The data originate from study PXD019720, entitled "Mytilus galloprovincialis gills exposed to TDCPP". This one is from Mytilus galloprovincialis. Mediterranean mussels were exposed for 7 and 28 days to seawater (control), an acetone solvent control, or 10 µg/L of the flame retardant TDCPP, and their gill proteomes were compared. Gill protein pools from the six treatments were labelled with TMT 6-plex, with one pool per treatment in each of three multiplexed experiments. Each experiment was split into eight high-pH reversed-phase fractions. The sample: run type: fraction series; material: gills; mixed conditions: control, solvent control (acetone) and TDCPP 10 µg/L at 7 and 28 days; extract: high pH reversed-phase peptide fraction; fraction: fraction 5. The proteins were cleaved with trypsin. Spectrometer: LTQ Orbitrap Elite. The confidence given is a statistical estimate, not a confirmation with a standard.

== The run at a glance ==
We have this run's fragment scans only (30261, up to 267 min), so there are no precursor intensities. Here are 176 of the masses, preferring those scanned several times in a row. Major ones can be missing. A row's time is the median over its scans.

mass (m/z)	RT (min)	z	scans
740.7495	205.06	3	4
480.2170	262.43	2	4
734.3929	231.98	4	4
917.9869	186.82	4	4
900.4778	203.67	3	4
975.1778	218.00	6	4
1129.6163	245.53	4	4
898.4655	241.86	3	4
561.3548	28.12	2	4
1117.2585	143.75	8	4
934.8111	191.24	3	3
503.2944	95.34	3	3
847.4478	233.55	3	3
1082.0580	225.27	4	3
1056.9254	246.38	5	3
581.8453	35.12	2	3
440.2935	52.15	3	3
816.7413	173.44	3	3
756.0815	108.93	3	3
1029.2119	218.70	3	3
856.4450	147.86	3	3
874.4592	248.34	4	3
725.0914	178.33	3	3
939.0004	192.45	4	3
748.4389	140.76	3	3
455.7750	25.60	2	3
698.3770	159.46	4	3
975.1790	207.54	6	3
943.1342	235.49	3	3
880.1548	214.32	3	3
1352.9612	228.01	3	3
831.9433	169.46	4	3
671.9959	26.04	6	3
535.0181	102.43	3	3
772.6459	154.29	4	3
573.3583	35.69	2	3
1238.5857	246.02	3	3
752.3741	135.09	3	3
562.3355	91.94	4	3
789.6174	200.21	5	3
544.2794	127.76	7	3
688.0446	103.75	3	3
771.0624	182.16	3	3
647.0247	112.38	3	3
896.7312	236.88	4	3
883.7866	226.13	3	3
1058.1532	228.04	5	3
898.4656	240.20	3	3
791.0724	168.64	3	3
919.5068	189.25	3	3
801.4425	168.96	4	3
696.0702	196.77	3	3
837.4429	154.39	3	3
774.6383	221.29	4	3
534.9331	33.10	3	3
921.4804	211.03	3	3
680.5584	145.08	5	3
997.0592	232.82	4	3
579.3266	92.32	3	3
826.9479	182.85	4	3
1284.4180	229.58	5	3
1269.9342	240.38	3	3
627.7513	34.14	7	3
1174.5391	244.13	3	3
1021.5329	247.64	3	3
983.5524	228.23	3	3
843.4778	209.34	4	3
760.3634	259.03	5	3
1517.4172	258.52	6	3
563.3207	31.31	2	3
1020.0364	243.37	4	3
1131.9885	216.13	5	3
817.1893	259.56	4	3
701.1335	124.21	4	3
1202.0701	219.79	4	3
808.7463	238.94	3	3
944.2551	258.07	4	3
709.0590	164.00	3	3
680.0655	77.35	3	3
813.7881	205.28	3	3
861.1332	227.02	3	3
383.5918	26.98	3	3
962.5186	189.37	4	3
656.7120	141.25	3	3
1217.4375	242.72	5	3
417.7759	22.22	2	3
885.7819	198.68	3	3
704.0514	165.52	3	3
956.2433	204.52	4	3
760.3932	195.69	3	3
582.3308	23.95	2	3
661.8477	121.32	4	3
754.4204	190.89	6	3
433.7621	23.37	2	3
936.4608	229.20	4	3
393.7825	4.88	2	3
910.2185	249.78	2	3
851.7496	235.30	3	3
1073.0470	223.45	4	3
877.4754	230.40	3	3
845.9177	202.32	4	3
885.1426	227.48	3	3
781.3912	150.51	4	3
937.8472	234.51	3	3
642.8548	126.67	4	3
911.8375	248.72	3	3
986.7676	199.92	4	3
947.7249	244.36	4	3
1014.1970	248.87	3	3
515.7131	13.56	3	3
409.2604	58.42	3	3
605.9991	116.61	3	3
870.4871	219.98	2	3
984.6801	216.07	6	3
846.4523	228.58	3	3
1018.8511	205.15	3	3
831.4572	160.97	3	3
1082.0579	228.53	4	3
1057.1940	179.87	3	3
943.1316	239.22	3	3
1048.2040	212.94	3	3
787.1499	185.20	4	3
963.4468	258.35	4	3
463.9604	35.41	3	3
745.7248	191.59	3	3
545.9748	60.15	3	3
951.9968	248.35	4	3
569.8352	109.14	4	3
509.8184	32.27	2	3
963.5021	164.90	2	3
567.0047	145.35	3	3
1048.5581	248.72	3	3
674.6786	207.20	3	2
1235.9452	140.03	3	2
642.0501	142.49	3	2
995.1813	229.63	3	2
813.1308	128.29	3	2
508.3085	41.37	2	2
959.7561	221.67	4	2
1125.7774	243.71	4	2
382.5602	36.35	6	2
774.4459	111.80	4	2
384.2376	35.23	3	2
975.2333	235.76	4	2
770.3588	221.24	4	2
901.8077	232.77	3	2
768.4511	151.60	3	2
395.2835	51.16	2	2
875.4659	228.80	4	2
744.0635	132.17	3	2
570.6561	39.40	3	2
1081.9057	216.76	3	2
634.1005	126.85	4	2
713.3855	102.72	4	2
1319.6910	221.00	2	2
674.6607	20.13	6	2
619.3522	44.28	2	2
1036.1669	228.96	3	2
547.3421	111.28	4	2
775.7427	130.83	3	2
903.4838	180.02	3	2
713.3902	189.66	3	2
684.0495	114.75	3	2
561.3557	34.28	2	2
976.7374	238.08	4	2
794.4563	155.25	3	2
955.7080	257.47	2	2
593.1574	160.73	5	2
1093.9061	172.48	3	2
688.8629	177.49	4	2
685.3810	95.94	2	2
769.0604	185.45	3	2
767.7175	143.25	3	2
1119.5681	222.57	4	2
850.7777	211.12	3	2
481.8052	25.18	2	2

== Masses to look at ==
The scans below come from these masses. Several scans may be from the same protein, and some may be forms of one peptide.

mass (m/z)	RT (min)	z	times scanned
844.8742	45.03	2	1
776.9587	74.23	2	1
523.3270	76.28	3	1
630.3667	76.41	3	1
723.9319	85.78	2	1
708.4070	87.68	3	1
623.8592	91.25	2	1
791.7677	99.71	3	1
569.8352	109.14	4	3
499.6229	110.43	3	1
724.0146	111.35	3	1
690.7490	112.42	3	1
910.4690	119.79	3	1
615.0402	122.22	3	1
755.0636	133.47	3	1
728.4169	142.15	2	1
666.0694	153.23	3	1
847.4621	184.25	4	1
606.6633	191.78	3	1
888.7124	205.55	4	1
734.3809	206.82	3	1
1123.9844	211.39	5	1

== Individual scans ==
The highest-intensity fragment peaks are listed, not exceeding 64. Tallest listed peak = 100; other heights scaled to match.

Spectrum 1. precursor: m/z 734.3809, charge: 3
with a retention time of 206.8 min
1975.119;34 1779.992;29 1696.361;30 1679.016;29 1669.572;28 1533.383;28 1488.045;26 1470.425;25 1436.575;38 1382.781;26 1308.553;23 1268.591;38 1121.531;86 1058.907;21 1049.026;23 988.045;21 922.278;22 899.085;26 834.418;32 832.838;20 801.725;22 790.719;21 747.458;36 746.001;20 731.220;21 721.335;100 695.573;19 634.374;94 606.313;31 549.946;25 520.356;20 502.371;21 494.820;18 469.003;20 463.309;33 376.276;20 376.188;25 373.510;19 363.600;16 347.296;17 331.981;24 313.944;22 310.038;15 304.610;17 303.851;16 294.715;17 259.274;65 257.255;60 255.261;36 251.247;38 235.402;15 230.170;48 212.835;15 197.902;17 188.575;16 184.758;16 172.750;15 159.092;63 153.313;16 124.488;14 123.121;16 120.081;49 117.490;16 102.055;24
Ions assigned: 102.055 imm(E) | 120.081 imm(F) | 159.092 imm(W) | 230.170 whole tag | 376.276 y1 | 463.309 y2 | 606.313 b4 | 634.374 y4 | 721.335 b5 | 747.458 y5 | 834.418 b6 | 1121.531 b9 | 1268.591 b10
Suggested sequence: (tmt)-N(deam)GFGDLTGEFWLGNSK(tmt) (confidence 95%)
Protein: Fibrinogen C-terminal domain-containing protein (MGAL_10B038501, A0A8B6G6L1)

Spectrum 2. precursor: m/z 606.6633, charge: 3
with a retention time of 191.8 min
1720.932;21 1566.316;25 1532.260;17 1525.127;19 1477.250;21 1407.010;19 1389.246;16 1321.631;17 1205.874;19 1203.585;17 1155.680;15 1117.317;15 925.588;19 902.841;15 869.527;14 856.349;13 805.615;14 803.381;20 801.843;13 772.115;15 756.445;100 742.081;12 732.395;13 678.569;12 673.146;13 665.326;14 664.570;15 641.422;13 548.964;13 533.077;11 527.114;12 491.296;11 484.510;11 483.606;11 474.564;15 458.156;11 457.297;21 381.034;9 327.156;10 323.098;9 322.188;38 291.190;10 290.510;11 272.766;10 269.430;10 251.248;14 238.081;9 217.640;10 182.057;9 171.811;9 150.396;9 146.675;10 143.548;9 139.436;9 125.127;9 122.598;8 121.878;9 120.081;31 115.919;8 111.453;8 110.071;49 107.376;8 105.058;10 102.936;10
Ions assigned: 110.071 imm(H) | 120.081 imm(F) | 322.188 y2 | 457.297 b2 | 641.422 b4 | 665.326 y5 | 756.445 b5 | 869.527 b6
Suggested sequence: (tmt)-QVLADIFHLDDFR (confidence 99%)
Protein: Coiled-coil domain-containing protein 189 (MGAL_10B004396, A0A8B6HFV4)

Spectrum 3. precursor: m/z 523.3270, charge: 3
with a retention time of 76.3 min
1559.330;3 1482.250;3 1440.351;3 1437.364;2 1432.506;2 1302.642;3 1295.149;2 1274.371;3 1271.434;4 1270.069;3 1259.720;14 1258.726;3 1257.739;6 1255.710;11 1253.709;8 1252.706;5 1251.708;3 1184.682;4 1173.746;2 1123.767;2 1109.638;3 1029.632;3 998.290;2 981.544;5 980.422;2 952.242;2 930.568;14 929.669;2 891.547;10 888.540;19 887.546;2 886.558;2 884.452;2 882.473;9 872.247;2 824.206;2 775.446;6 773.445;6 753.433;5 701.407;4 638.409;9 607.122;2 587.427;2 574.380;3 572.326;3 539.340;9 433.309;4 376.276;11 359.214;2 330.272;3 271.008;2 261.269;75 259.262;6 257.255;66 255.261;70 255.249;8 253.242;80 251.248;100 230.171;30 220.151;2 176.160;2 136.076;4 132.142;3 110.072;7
Ions assigned: 136.076 imm(Y) | 230.171 whole tag | 376.276 y1 | 539.340 y2 | 587.427 b1 | 638.409 y3 | 753.433 y4 | 882.473 y5 | 930.568 b4 | 981.544 y6 | 1029.632 b5
Suggested sequence: (tmt)-K(tmt)VEDVYK(tmt) (confidence 90%)
Protein: DUF4200 domain-containing protein (MGAL_10B056107, A0A8B6DXH9)

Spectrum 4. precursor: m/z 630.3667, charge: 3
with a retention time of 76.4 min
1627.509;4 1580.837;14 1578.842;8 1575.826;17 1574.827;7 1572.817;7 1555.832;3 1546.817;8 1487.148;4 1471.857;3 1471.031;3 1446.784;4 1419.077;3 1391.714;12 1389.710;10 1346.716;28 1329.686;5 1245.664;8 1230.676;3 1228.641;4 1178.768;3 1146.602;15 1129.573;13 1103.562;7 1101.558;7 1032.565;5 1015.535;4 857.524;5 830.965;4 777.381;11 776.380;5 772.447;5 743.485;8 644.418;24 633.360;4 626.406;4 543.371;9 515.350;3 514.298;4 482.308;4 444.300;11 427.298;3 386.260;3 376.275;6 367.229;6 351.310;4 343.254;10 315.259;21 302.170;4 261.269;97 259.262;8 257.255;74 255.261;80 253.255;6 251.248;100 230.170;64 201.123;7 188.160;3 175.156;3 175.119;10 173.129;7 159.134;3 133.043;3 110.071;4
Ions assigned: 175.119 y1 | 230.170 whole tag | 302.170 int. TVT | 315.259 a1 | 343.254 b1 | 444.300 b2 | 515.350 y2-17 | 543.371 b3 | 626.406 b4-18 | 644.418 b4 | 743.485 b5 | 772.447 y4-17 | 857.524 b6 | 1015.535 y6-17 | 1032.565 y6 | 1129.573 y7-17 | 1146.602 y7 | 1228.641 y8-17 | 1245.664 y8 | 1329.686 y9-17 | 1346.716 y9 | 1546.817 y11
Suggested sequence: (tmt)-ITVTVNNEEQK(tmt)R (confidence 99%)
Protein: mitogen-activated protein kinase kinase (MGAL_10B034566, A0A0C5PIY5)

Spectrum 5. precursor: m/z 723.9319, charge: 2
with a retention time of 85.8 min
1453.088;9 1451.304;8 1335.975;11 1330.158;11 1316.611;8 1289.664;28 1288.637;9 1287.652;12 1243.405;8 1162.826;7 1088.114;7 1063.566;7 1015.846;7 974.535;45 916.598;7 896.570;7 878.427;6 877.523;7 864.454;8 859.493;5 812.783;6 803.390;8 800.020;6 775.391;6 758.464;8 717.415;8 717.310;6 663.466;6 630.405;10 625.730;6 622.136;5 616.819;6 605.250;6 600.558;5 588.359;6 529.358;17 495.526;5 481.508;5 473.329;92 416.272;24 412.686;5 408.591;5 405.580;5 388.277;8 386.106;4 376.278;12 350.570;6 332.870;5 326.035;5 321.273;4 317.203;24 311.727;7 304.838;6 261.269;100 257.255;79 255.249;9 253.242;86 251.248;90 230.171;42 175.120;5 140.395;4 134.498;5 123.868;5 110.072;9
Ions assigned: 230.171 whole tag | 317.203 b1 | 376.278 y1 | 388.277 a2 | 416.272 b2 | 473.329 y2 | 529.358 b3 | 588.359 y3 | 630.405 b4 | 758.464 b5 | 974.535 b7
Suggested sequence: (tmt)-SVLTQTDPK(tmt) (confidence 99%)
Protein: C2H2-type domain-containing protein (MGAL_10B092752, A0A8B6CPA9)

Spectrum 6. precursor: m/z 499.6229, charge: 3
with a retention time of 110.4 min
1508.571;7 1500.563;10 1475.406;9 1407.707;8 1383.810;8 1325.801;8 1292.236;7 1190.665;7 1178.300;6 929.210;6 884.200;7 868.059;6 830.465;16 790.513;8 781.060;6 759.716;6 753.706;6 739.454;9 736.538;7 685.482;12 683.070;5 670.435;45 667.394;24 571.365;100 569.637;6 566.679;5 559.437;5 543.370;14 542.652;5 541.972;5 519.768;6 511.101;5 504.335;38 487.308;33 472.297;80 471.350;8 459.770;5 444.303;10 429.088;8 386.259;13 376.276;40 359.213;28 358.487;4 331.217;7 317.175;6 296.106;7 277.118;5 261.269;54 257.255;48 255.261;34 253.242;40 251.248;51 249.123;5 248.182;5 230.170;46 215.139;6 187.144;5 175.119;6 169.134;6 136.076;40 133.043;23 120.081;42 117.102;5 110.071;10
Ions assigned: 133.043 imm(C(cam)) | 136.076 imm(Y) | 230.170 whole tag | 331.217 a1 | 359.213 b1 | 376.276 y1 | 444.303 a2 | 472.297 b2 | 487.308 y2-17 | 504.335 y2 | 543.370 a3 | 571.365 b3 | 667.394 y3 | 670.435 b4 | 830.465 b5
Suggested sequence: (tmt)-EIVVC(cam)YQK(tmt) (confidence 99%)
Protein: Annexin (MGAL_10B036315, A0A8B6HKX6)

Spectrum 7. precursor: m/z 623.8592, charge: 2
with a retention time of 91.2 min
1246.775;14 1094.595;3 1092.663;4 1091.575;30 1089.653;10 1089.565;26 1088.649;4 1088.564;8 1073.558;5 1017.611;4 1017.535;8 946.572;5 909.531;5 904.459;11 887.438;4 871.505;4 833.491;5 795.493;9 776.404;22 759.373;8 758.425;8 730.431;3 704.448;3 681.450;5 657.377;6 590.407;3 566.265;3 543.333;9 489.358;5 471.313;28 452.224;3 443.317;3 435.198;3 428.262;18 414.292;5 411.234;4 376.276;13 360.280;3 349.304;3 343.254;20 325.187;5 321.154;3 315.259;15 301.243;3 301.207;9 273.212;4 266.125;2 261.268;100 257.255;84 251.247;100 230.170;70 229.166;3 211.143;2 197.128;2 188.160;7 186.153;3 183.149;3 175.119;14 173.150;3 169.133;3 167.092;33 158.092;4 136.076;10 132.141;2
Ions assigned: 136.076 imm(Y) | 158.092 y1-17 | 175.119 y1 | 230.170 whole tag | 315.259 a1 | 321.154 y2-17 | 325.187 int. PLN | 343.254 b1 | 435.198 y3-17 | 443.317 a2 | 452.224 y3 | 471.313 b2 | 566.265 y4 | 681.450 b4 | 759.373 y6-17 | 776.404 y6 | 795.493 b5 | 887.438 y7-17 | 904.459 y7 | 909.531 b6
Suggested sequence: (tmt)-LQPLNNYR (confidence 99%)
Protein: prostaglandin-endoperoxide synthase (MGAL_10B072841, A0A8B6H908)

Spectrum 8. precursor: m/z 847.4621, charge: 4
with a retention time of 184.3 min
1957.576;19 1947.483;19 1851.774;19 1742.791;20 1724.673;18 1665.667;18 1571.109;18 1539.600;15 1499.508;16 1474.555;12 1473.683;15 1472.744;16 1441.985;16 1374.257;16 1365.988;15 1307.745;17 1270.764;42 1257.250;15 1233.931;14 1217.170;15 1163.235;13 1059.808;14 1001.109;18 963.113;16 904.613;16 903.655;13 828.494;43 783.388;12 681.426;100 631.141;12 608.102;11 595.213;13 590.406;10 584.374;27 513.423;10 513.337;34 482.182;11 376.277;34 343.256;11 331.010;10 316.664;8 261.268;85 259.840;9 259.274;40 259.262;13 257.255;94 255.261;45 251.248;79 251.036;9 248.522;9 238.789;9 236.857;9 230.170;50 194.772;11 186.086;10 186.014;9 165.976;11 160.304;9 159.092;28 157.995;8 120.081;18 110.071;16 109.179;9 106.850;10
Ions assigned: 110.071 imm(H) | 120.081 imm(F) | 159.092 imm(W) | 230.170 whole tag | 343.256 b1 | 376.277 y1 | 513.337 y2 | 584.374 y3 | 681.426 y4 | 828.494 y5
Suggested sequence: (tmt)-IIDK(tmt)DINPYVDEWEAEGIFPAHK(tmt) (confidence 90%)
Protein: Citronellyl-CoA dehydrogenase (MGAL_10B019833, A0A8B6DIA7)

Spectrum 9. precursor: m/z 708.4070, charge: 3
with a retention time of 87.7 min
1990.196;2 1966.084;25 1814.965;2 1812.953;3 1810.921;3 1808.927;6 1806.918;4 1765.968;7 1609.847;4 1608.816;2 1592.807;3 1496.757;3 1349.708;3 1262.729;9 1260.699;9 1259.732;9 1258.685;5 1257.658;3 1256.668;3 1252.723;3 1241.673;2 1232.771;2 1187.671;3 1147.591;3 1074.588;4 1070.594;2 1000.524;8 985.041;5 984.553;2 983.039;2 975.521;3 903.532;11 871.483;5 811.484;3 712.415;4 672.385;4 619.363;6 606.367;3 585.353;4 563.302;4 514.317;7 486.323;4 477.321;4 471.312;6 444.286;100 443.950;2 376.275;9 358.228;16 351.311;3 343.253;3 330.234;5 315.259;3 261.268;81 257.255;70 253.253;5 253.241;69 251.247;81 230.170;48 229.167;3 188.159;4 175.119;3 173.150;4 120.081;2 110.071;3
Ions assigned: 120.081 imm(F) | 230.170 whole tag | 330.234 a1 | 358.228 b1 | 376.275 y1 | 471.312 b2 | 585.353 b3 | 619.363 y3 | 672.385 b4 | 871.483 b6 | 1000.524 b7 | 1147.591 b8 | 1252.723 y6 | 1765.968 y11
Suggested sequence: (tmt)-QLNSAQEFK(tmt)NEK(tmt) (confidence 90%)
Protein: DnaJ homolog subfamily C member 3 (MGAL_10B059876, A0A8B6BPW4)

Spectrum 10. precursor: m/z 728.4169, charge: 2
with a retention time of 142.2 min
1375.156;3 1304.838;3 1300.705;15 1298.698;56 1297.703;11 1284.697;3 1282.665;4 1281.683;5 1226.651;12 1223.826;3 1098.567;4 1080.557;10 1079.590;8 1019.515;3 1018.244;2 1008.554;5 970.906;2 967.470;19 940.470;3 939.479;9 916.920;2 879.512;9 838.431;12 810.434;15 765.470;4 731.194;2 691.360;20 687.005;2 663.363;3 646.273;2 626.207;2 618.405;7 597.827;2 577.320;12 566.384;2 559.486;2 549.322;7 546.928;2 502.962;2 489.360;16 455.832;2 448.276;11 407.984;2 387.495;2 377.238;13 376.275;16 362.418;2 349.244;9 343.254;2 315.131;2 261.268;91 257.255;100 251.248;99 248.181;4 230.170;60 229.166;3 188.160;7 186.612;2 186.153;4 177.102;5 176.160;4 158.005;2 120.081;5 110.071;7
Ions assigned: 120.081 imm(F) | 230.170 whole tag | 315.131 int. AEN | 349.244 a1 | 376.275 y1 | 377.238 b1 | 448.276 b2 | 489.360 y2 | 549.322 a3 | 577.320 b3 | 618.405 y3 | 663.363 a4 | 691.360 b4 | 765.470 y4 | 810.434 a5 | 838.431 b5 | 879.512 y5 | 939.479 a6 | 967.470 b6 | 1008.554 y6 | 1079.590 y7 | 1080.557 b7
Suggested sequence: (tmt)-FAENFELK(tmt) (confidence 99%)
Protein: glutamate synthase (ferredoxin) (MGAL_10B086331, A0A8B6E3G0)

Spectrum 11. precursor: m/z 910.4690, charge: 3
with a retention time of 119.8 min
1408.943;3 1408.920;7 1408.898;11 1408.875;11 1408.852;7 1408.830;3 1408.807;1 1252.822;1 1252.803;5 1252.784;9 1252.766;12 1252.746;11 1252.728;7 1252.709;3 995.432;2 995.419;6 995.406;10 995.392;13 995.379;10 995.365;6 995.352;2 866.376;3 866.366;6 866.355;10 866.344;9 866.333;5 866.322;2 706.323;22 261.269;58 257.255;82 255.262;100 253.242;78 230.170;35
Ions assigned: 230.170 whole tag | 706.323 b4 | 866.355 b5 | 995.392 b6 | 1408.875 y11
Suggested sequence: (tmt)-GC(cam)C(cam)VC(cam)EPNDGPGIK(tmt)ITLPQR (confidence 60%)
Protein: a variant or close relative of Uncharacterized protein (MGAL_10B086648, A0A8B6DSF9), if the peptide is right

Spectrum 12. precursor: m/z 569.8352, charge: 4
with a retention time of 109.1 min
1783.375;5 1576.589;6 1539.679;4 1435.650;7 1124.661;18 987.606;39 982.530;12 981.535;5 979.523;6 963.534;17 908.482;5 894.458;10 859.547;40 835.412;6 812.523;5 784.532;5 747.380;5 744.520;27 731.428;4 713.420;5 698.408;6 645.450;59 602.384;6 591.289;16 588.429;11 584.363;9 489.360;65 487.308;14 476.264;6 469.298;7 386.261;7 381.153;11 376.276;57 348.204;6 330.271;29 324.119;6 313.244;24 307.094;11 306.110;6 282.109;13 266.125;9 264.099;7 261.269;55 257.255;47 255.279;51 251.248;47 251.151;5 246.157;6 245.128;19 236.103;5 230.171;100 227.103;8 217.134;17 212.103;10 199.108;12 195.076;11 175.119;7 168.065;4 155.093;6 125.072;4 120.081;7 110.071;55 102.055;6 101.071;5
Ions assigned: 101.071 imm(Q) | 102.055 imm(E) | 110.071 imm(H) | 120.081 imm(F) | 195.076 b2-17 | 212.103 b2 | 230.171 whole tag | 324.119 b3-17 | 348.204 int. PLH | 376.276 y1 | 381.153 int. HQD | 476.264 int. PLHQ | 489.360 y2 | 584.363 int. PEK(tmt) | 588.429 y3 | 591.289 int. PLHQD | 602.384 int. K(tmt)PF | 645.450 y4 | 698.408 b4 | 731.428 int. EK(tmt)PF | 744.520 y5 | 859.547 y6 | 987.606 y7 | 1124.661 y8
Suggested sequence: NPEK(tmt)PFPLHQDVGVLK(tmt) (confidence 99%)
Protein: Coatomer subunit delta (MGAL_10B042941, A0A8B6E248)

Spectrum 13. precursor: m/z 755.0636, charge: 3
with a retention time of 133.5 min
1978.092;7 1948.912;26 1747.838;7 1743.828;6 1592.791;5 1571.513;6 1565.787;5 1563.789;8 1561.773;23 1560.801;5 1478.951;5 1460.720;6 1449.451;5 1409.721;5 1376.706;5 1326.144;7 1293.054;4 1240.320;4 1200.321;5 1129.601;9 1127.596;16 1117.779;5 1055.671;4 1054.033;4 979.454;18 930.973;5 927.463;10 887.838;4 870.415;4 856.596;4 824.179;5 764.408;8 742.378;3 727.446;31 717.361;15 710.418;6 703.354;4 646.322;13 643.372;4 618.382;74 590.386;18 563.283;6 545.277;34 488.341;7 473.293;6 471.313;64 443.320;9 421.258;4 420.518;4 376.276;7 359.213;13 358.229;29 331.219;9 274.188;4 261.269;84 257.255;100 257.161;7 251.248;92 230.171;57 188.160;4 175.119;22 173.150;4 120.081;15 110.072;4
Ions assigned: 120.081 imm(F) | 175.119 y1 | 230.171 whole tag | 257.161 y2-17 | 274.188 y2 | 331.219 a1 | 359.213 b1 | 421.258 y3 | 545.277 b3 | 646.322 b4 | 717.361 b5 | 764.408 y6 | 927.463 y7 | 979.454 b7
Suggested sequence: (tmt)-EADTAFDK(tmt)YTQNFVR (confidence 99%)
Protein: EF-hand domain-containing protein (MGAL_10B006061, A0A8B6FWZ8)

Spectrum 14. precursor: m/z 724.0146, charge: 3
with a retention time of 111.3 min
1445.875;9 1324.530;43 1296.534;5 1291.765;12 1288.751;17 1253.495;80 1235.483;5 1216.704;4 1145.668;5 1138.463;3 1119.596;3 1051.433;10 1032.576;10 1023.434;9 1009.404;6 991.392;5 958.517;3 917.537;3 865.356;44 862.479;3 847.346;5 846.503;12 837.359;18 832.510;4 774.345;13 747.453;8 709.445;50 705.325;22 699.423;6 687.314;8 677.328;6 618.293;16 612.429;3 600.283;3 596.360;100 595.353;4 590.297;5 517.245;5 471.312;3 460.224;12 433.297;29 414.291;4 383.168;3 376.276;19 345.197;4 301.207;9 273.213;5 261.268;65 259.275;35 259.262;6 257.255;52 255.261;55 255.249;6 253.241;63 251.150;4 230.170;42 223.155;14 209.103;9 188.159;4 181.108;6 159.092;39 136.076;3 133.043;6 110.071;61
Ions assigned: 110.071 imm(H) | 133.043 imm(C(cam)) | 136.076 imm(Y) | 159.092 imm(W) | 181.108 int. AH-28 | 209.103 int. AH | 223.155 int. HI-28 | 230.170 whole tag | 251.150 int. HI | 345.197 b1 | 376.276 y1 | 433.297 y2 | 460.224 b2 | 517.245 b3 | 590.297 a4 | 596.360 y3 | 600.283 b4-18 | 618.293 b4 | 677.328 a5 | 687.314 b5-18 | 705.325 b5 | 709.445 y4 | 837.359 a6 | 846.503 y5 | 847.346 b6-18 | 865.356 b6 | 917.537 y6 | 1023.434 a7 | 1032.576 y7 | 1051.433 b7 | 1119.596 y8 | 1138.463 b8 | 1235.483 b9-18 | 1253.495 b9 | 1296.534 a10 | 1324.530 b10
Suggested sequence: (tmt)-DDGTSC(cam)WSDAHIYGK(tmt) (confidence 99%)
Protein: a variant or close relative of Uncharacterized protein (MGAL_10B086648, A0A8B6DSF9)

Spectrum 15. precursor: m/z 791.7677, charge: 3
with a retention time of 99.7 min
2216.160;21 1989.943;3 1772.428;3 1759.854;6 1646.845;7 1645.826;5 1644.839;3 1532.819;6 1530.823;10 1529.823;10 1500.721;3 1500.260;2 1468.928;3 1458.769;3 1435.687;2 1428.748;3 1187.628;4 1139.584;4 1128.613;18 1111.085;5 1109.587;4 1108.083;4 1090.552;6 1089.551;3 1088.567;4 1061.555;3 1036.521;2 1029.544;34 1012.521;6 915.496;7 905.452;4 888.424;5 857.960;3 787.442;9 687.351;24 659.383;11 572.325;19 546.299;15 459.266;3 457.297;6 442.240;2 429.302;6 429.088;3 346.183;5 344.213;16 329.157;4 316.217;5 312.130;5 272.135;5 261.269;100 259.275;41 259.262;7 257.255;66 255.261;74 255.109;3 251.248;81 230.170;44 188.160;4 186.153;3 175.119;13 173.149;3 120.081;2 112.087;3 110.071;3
Ions assigned: 112.087 imm(R-17) | 175.119 y1 | 230.170 whole tag | 272.135 y2-17 | 316.217 a1 | 329.157 y3-17 | 344.213 b1 | 346.183 y3 | 429.302 a2 | 442.240 y4-17 | 457.297 b2 | 459.266 y4 | 546.299 y5 | 572.325 b3 | 659.383 y6 | 687.351 b4 | 787.442 y7 | 857.960 b11^2 | 888.424 b6 | 915.496 y8 | 1012.521 y9-17 | 1029.544 y9 | 1128.613 y10
Suggested sequence: (tmt)-NIDDSNK(tmt)VNQQLSLGNR (confidence 99%)
Protein: CDV3-like protein (MGAL_10B034411, A0A8B6FRT1)

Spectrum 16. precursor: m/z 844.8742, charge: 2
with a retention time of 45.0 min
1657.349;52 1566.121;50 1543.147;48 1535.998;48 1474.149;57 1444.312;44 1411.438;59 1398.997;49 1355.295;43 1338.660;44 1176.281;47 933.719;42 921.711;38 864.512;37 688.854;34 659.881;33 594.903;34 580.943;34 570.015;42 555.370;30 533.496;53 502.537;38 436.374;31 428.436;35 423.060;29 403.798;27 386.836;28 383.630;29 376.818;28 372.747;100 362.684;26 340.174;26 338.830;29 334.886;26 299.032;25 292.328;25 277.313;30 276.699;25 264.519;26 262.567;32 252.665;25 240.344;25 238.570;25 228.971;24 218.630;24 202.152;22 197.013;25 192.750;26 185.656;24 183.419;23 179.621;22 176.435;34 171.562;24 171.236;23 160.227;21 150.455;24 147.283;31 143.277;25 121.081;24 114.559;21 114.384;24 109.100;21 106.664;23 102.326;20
Ions assigned: no assignments
Suggested sequence: not identified

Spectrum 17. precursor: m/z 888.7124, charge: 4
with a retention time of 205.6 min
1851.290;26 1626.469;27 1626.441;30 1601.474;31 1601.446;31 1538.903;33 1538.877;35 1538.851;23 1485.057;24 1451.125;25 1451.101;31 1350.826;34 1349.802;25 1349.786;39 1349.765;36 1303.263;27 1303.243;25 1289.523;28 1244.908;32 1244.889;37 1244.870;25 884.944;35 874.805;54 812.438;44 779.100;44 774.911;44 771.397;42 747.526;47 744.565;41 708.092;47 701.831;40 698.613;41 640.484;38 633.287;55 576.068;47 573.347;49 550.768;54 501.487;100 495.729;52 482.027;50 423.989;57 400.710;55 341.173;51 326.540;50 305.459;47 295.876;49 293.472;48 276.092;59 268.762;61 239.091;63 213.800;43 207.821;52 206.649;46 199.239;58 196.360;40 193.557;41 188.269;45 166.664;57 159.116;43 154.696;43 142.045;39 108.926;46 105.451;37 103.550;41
Ions assigned: no assignments
Suggested sequence: not identified

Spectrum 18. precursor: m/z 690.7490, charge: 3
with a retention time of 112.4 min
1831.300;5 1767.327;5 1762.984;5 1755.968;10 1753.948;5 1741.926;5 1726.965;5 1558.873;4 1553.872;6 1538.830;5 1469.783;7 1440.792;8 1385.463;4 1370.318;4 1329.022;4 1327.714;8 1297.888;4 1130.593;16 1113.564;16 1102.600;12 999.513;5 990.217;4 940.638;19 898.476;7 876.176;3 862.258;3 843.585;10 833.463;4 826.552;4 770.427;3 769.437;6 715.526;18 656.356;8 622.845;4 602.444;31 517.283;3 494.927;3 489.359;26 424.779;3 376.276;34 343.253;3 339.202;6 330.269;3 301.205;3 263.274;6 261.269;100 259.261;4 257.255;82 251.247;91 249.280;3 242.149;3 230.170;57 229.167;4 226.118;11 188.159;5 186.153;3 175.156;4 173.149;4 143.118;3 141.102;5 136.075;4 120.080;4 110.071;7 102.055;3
Ions assigned: 102.055 imm(E) | 230.170 whole tag | 339.202 int. PQL | 376.276 y1 | 489.359 y2 | 517.283 b3 | 602.444 y3 | 656.356 b4-17 | 715.526 y4 | 769.437 b5-17 | 826.552 y5-17 | 843.585 y5 | 898.476 b6-17 | 940.638 y6 | 1102.600 a8 | 1113.564 b8-17 | 1130.593 b8
Suggested sequence: (tmt)-EGTRLETNPQLIIK(tmt) (confidence 99%)
Protein: Hypoxia up-regulated protein 1 (MGAL_10B092176A, A0A8B6D4X4)

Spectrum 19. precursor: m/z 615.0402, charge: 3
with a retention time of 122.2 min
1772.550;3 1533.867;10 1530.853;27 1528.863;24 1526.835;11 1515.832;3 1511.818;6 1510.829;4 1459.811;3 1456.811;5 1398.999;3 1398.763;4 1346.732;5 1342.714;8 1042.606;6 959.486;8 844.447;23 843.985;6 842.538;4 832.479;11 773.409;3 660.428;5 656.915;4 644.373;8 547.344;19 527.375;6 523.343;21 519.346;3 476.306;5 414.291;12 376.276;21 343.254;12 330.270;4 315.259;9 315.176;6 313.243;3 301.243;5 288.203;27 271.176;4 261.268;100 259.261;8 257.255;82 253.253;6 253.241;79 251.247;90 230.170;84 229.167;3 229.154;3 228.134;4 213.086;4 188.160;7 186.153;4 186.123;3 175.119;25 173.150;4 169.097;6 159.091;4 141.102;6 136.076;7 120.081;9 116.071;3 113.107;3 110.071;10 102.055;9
Ions assigned: 102.055 imm(E) | 175.119 y1 | 230.170 whole tag | 271.176 y2-17 | 288.203 y2 | 315.259 a1 | 343.254 b1 | 414.291 b2 | 527.375 b3 | 644.373 y5 | 656.915 b8^2 | 773.409 y6 | 844.447 y7 | 959.486 y8
Suggested sequence: (tmt)-LAIK(tmt)DAEINELR (confidence 99%)
Protein: AP2-associated kinase (MGAL_10B059374, A0A8B6BZS2)

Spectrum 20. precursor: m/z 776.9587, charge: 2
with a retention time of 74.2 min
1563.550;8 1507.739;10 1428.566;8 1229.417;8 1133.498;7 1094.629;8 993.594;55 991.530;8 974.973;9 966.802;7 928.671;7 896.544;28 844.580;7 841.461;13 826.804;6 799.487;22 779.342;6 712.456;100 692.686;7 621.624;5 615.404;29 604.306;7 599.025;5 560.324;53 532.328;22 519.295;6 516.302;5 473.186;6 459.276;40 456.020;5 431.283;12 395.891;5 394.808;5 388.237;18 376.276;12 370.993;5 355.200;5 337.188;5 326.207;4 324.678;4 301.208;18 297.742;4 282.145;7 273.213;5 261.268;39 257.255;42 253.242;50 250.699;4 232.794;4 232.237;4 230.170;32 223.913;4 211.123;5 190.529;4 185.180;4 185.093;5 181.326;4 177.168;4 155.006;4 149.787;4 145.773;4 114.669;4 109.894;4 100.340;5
Ions assigned: 185.093 int. PS | 230.170 whole tag | 273.213 a1 | 282.145 int. PPS | 301.208 b1 | 337.188 int. PPAA | 376.276 y1 | 388.237 b2 | 431.283 a3 | 459.276 b3 | 532.328 a4 | 560.324 b4 | 615.404 y4 | 712.456 y5 | 799.487 y6 | 841.461 b7 | 896.544 y7 | 993.594 y8
Suggested sequence: (tmt)-ASATPPSPPAAK(tmt) (confidence 99%)
Protein: Histone H2A (MGAL_10B002524, A0A8B6DKU4)

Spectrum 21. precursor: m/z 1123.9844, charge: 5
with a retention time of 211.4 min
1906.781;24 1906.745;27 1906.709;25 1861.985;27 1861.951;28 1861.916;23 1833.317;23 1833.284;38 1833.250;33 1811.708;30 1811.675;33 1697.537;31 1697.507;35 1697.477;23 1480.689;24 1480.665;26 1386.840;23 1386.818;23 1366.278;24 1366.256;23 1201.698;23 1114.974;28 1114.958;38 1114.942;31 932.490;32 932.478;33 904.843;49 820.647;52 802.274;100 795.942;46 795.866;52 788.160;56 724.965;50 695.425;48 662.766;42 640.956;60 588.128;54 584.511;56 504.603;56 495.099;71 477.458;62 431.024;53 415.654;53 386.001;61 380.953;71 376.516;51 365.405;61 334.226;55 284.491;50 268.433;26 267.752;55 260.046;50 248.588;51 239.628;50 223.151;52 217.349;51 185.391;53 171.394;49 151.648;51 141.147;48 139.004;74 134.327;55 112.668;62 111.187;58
Ions assigned: no assignments
Suggested sequence: no peptide assigned

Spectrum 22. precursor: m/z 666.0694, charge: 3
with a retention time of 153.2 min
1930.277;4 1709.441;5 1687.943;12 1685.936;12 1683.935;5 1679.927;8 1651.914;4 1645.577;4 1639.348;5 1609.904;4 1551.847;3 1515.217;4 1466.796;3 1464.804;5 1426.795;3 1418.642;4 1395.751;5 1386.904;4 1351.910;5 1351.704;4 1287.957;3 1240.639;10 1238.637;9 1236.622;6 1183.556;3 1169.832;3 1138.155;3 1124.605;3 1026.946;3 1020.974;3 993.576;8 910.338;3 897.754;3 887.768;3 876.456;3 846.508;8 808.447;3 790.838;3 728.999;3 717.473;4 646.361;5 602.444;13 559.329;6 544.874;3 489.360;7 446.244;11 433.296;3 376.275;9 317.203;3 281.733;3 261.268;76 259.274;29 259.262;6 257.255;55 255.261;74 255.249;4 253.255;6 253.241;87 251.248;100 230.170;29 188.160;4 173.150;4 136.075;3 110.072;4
Ions assigned: 230.170 whole tag | 317.203 b1 | 376.275 y1 | 446.244 b2 | 489.360 y2 | 559.329 b3 | 602.444 y3 | 646.361 b4 | 717.473 y4 | 846.508 y5 | 993.576 y6
Suggested sequence: (tmt)-SEISK(tmt)FEDILK(tmt) (confidence 90%)
Protein: DUF4200 domain-containing protein (MGAL_10B056107, A0A8B6DXH9)

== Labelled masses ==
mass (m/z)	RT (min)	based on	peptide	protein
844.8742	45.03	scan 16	no label	-
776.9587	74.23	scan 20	(tmt)-ASATPPSPPAAK(tmt)	Histone H2A (A0A8B6DKU4)
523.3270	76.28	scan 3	(tmt)-K(tmt)VEDVYK(tmt)	DUF4200 domain-containing protein (A0A8B6DXH9)
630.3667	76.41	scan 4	(tmt)-ITVTVNNEEQK(tmt)R	mitogen-activated protein kinase kinase (A0A0C5PIY5)
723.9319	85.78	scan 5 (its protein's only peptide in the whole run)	(tmt)-SVLTQTDPK(tmt)	C2H2-type domain-containing protein (A0A8B6CPA9) (rests on one peptide)
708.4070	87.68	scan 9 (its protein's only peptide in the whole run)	(tmt)-QLNSAQEFK(tmt)NEK(tmt)	DnaJ homolog subfamily C member 3 (A0A8B6BPW4) (rests on one peptide)
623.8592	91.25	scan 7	(tmt)-LQPLNNYR	prostaglandin-endoperoxide synthase (A0A8B6H908)
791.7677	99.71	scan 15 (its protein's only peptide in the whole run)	(tmt)-NIDDSNK(tmt)VNQQLSLGNR	CDV3-like protein (A0A8B6FRT1) (rests on one peptide)
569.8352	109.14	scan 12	NPEK(tmt)PFPLHQDVGVLK(tmt)	Coatomer subunit delta (A0A8B6E248)
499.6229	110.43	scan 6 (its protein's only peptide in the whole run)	(tmt)-EIVVC(cam)YQK(tmt)	Annexin (A0A8B6HKX6) (rests on one peptide)
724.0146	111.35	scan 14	(tmt)-DDGTSC(cam)WSDAHIYGK(tmt)	a variant or close relative of Uncharacterized protein (A0A8B6DSF9)
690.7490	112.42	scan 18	(tmt)-EGTRLETNPQLIIK(tmt)	Hypoxia up-regulated protein 1 (A0A8B6D4X4)
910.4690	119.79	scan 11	(tmt)-GC(cam)C(cam)VC(cam)EPNDGPGIK(tmt)ITLPQR (uncertain)	a variant or close relative of Uncharacterized protein (A0A8B6DSF9), if the peptide is right
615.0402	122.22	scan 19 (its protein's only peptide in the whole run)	(tmt)-LAIK(tmt)DAEINELR	AP2-associated kinase (A0A8B6BZS2) (rests on one peptide)
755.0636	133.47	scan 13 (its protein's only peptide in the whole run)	(tmt)-EADTAFDK(tmt)YTQNFVR	EF-hand domain-containing protein (A0A8B6FWZ8) (rests on one peptide)
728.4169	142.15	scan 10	(tmt)-FAENFELK(tmt)	glutamate synthase (ferredoxin) (A0A8B6E3G0)
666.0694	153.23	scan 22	(tmt)-SEISK(tmt)FEDILK(tmt)	DUF4200 domain-containing protein (A0A8B6DXH9)
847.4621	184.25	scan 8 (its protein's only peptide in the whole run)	(tmt)-IIDK(tmt)DINPYVDEWEAEGIFPAHK(tmt)	Citronellyl-CoA dehydrogenase (A0A8B6DIA7) (rests on one peptide)
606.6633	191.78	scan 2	(tmt)-QVLADIFHLDDFR	Coiled-coil domain-containing protein 189 (A0A8B6HFV4)
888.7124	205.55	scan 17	no label	-
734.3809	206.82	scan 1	(tmt)-N(deam)GFGDLTGEFWLGNSK(tmt)	Fibrinogen C-terminal domain-containing protein (A0A8B6G6L1)
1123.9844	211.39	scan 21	no label	-

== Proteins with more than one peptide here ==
- Scans 3 and 22: 2 peptides of DUF4200 domain-containing protein (MGAL_10B056107, A0A8B6DXH9). These scans cover residues 243-253 and 454-460 of its 581 residues.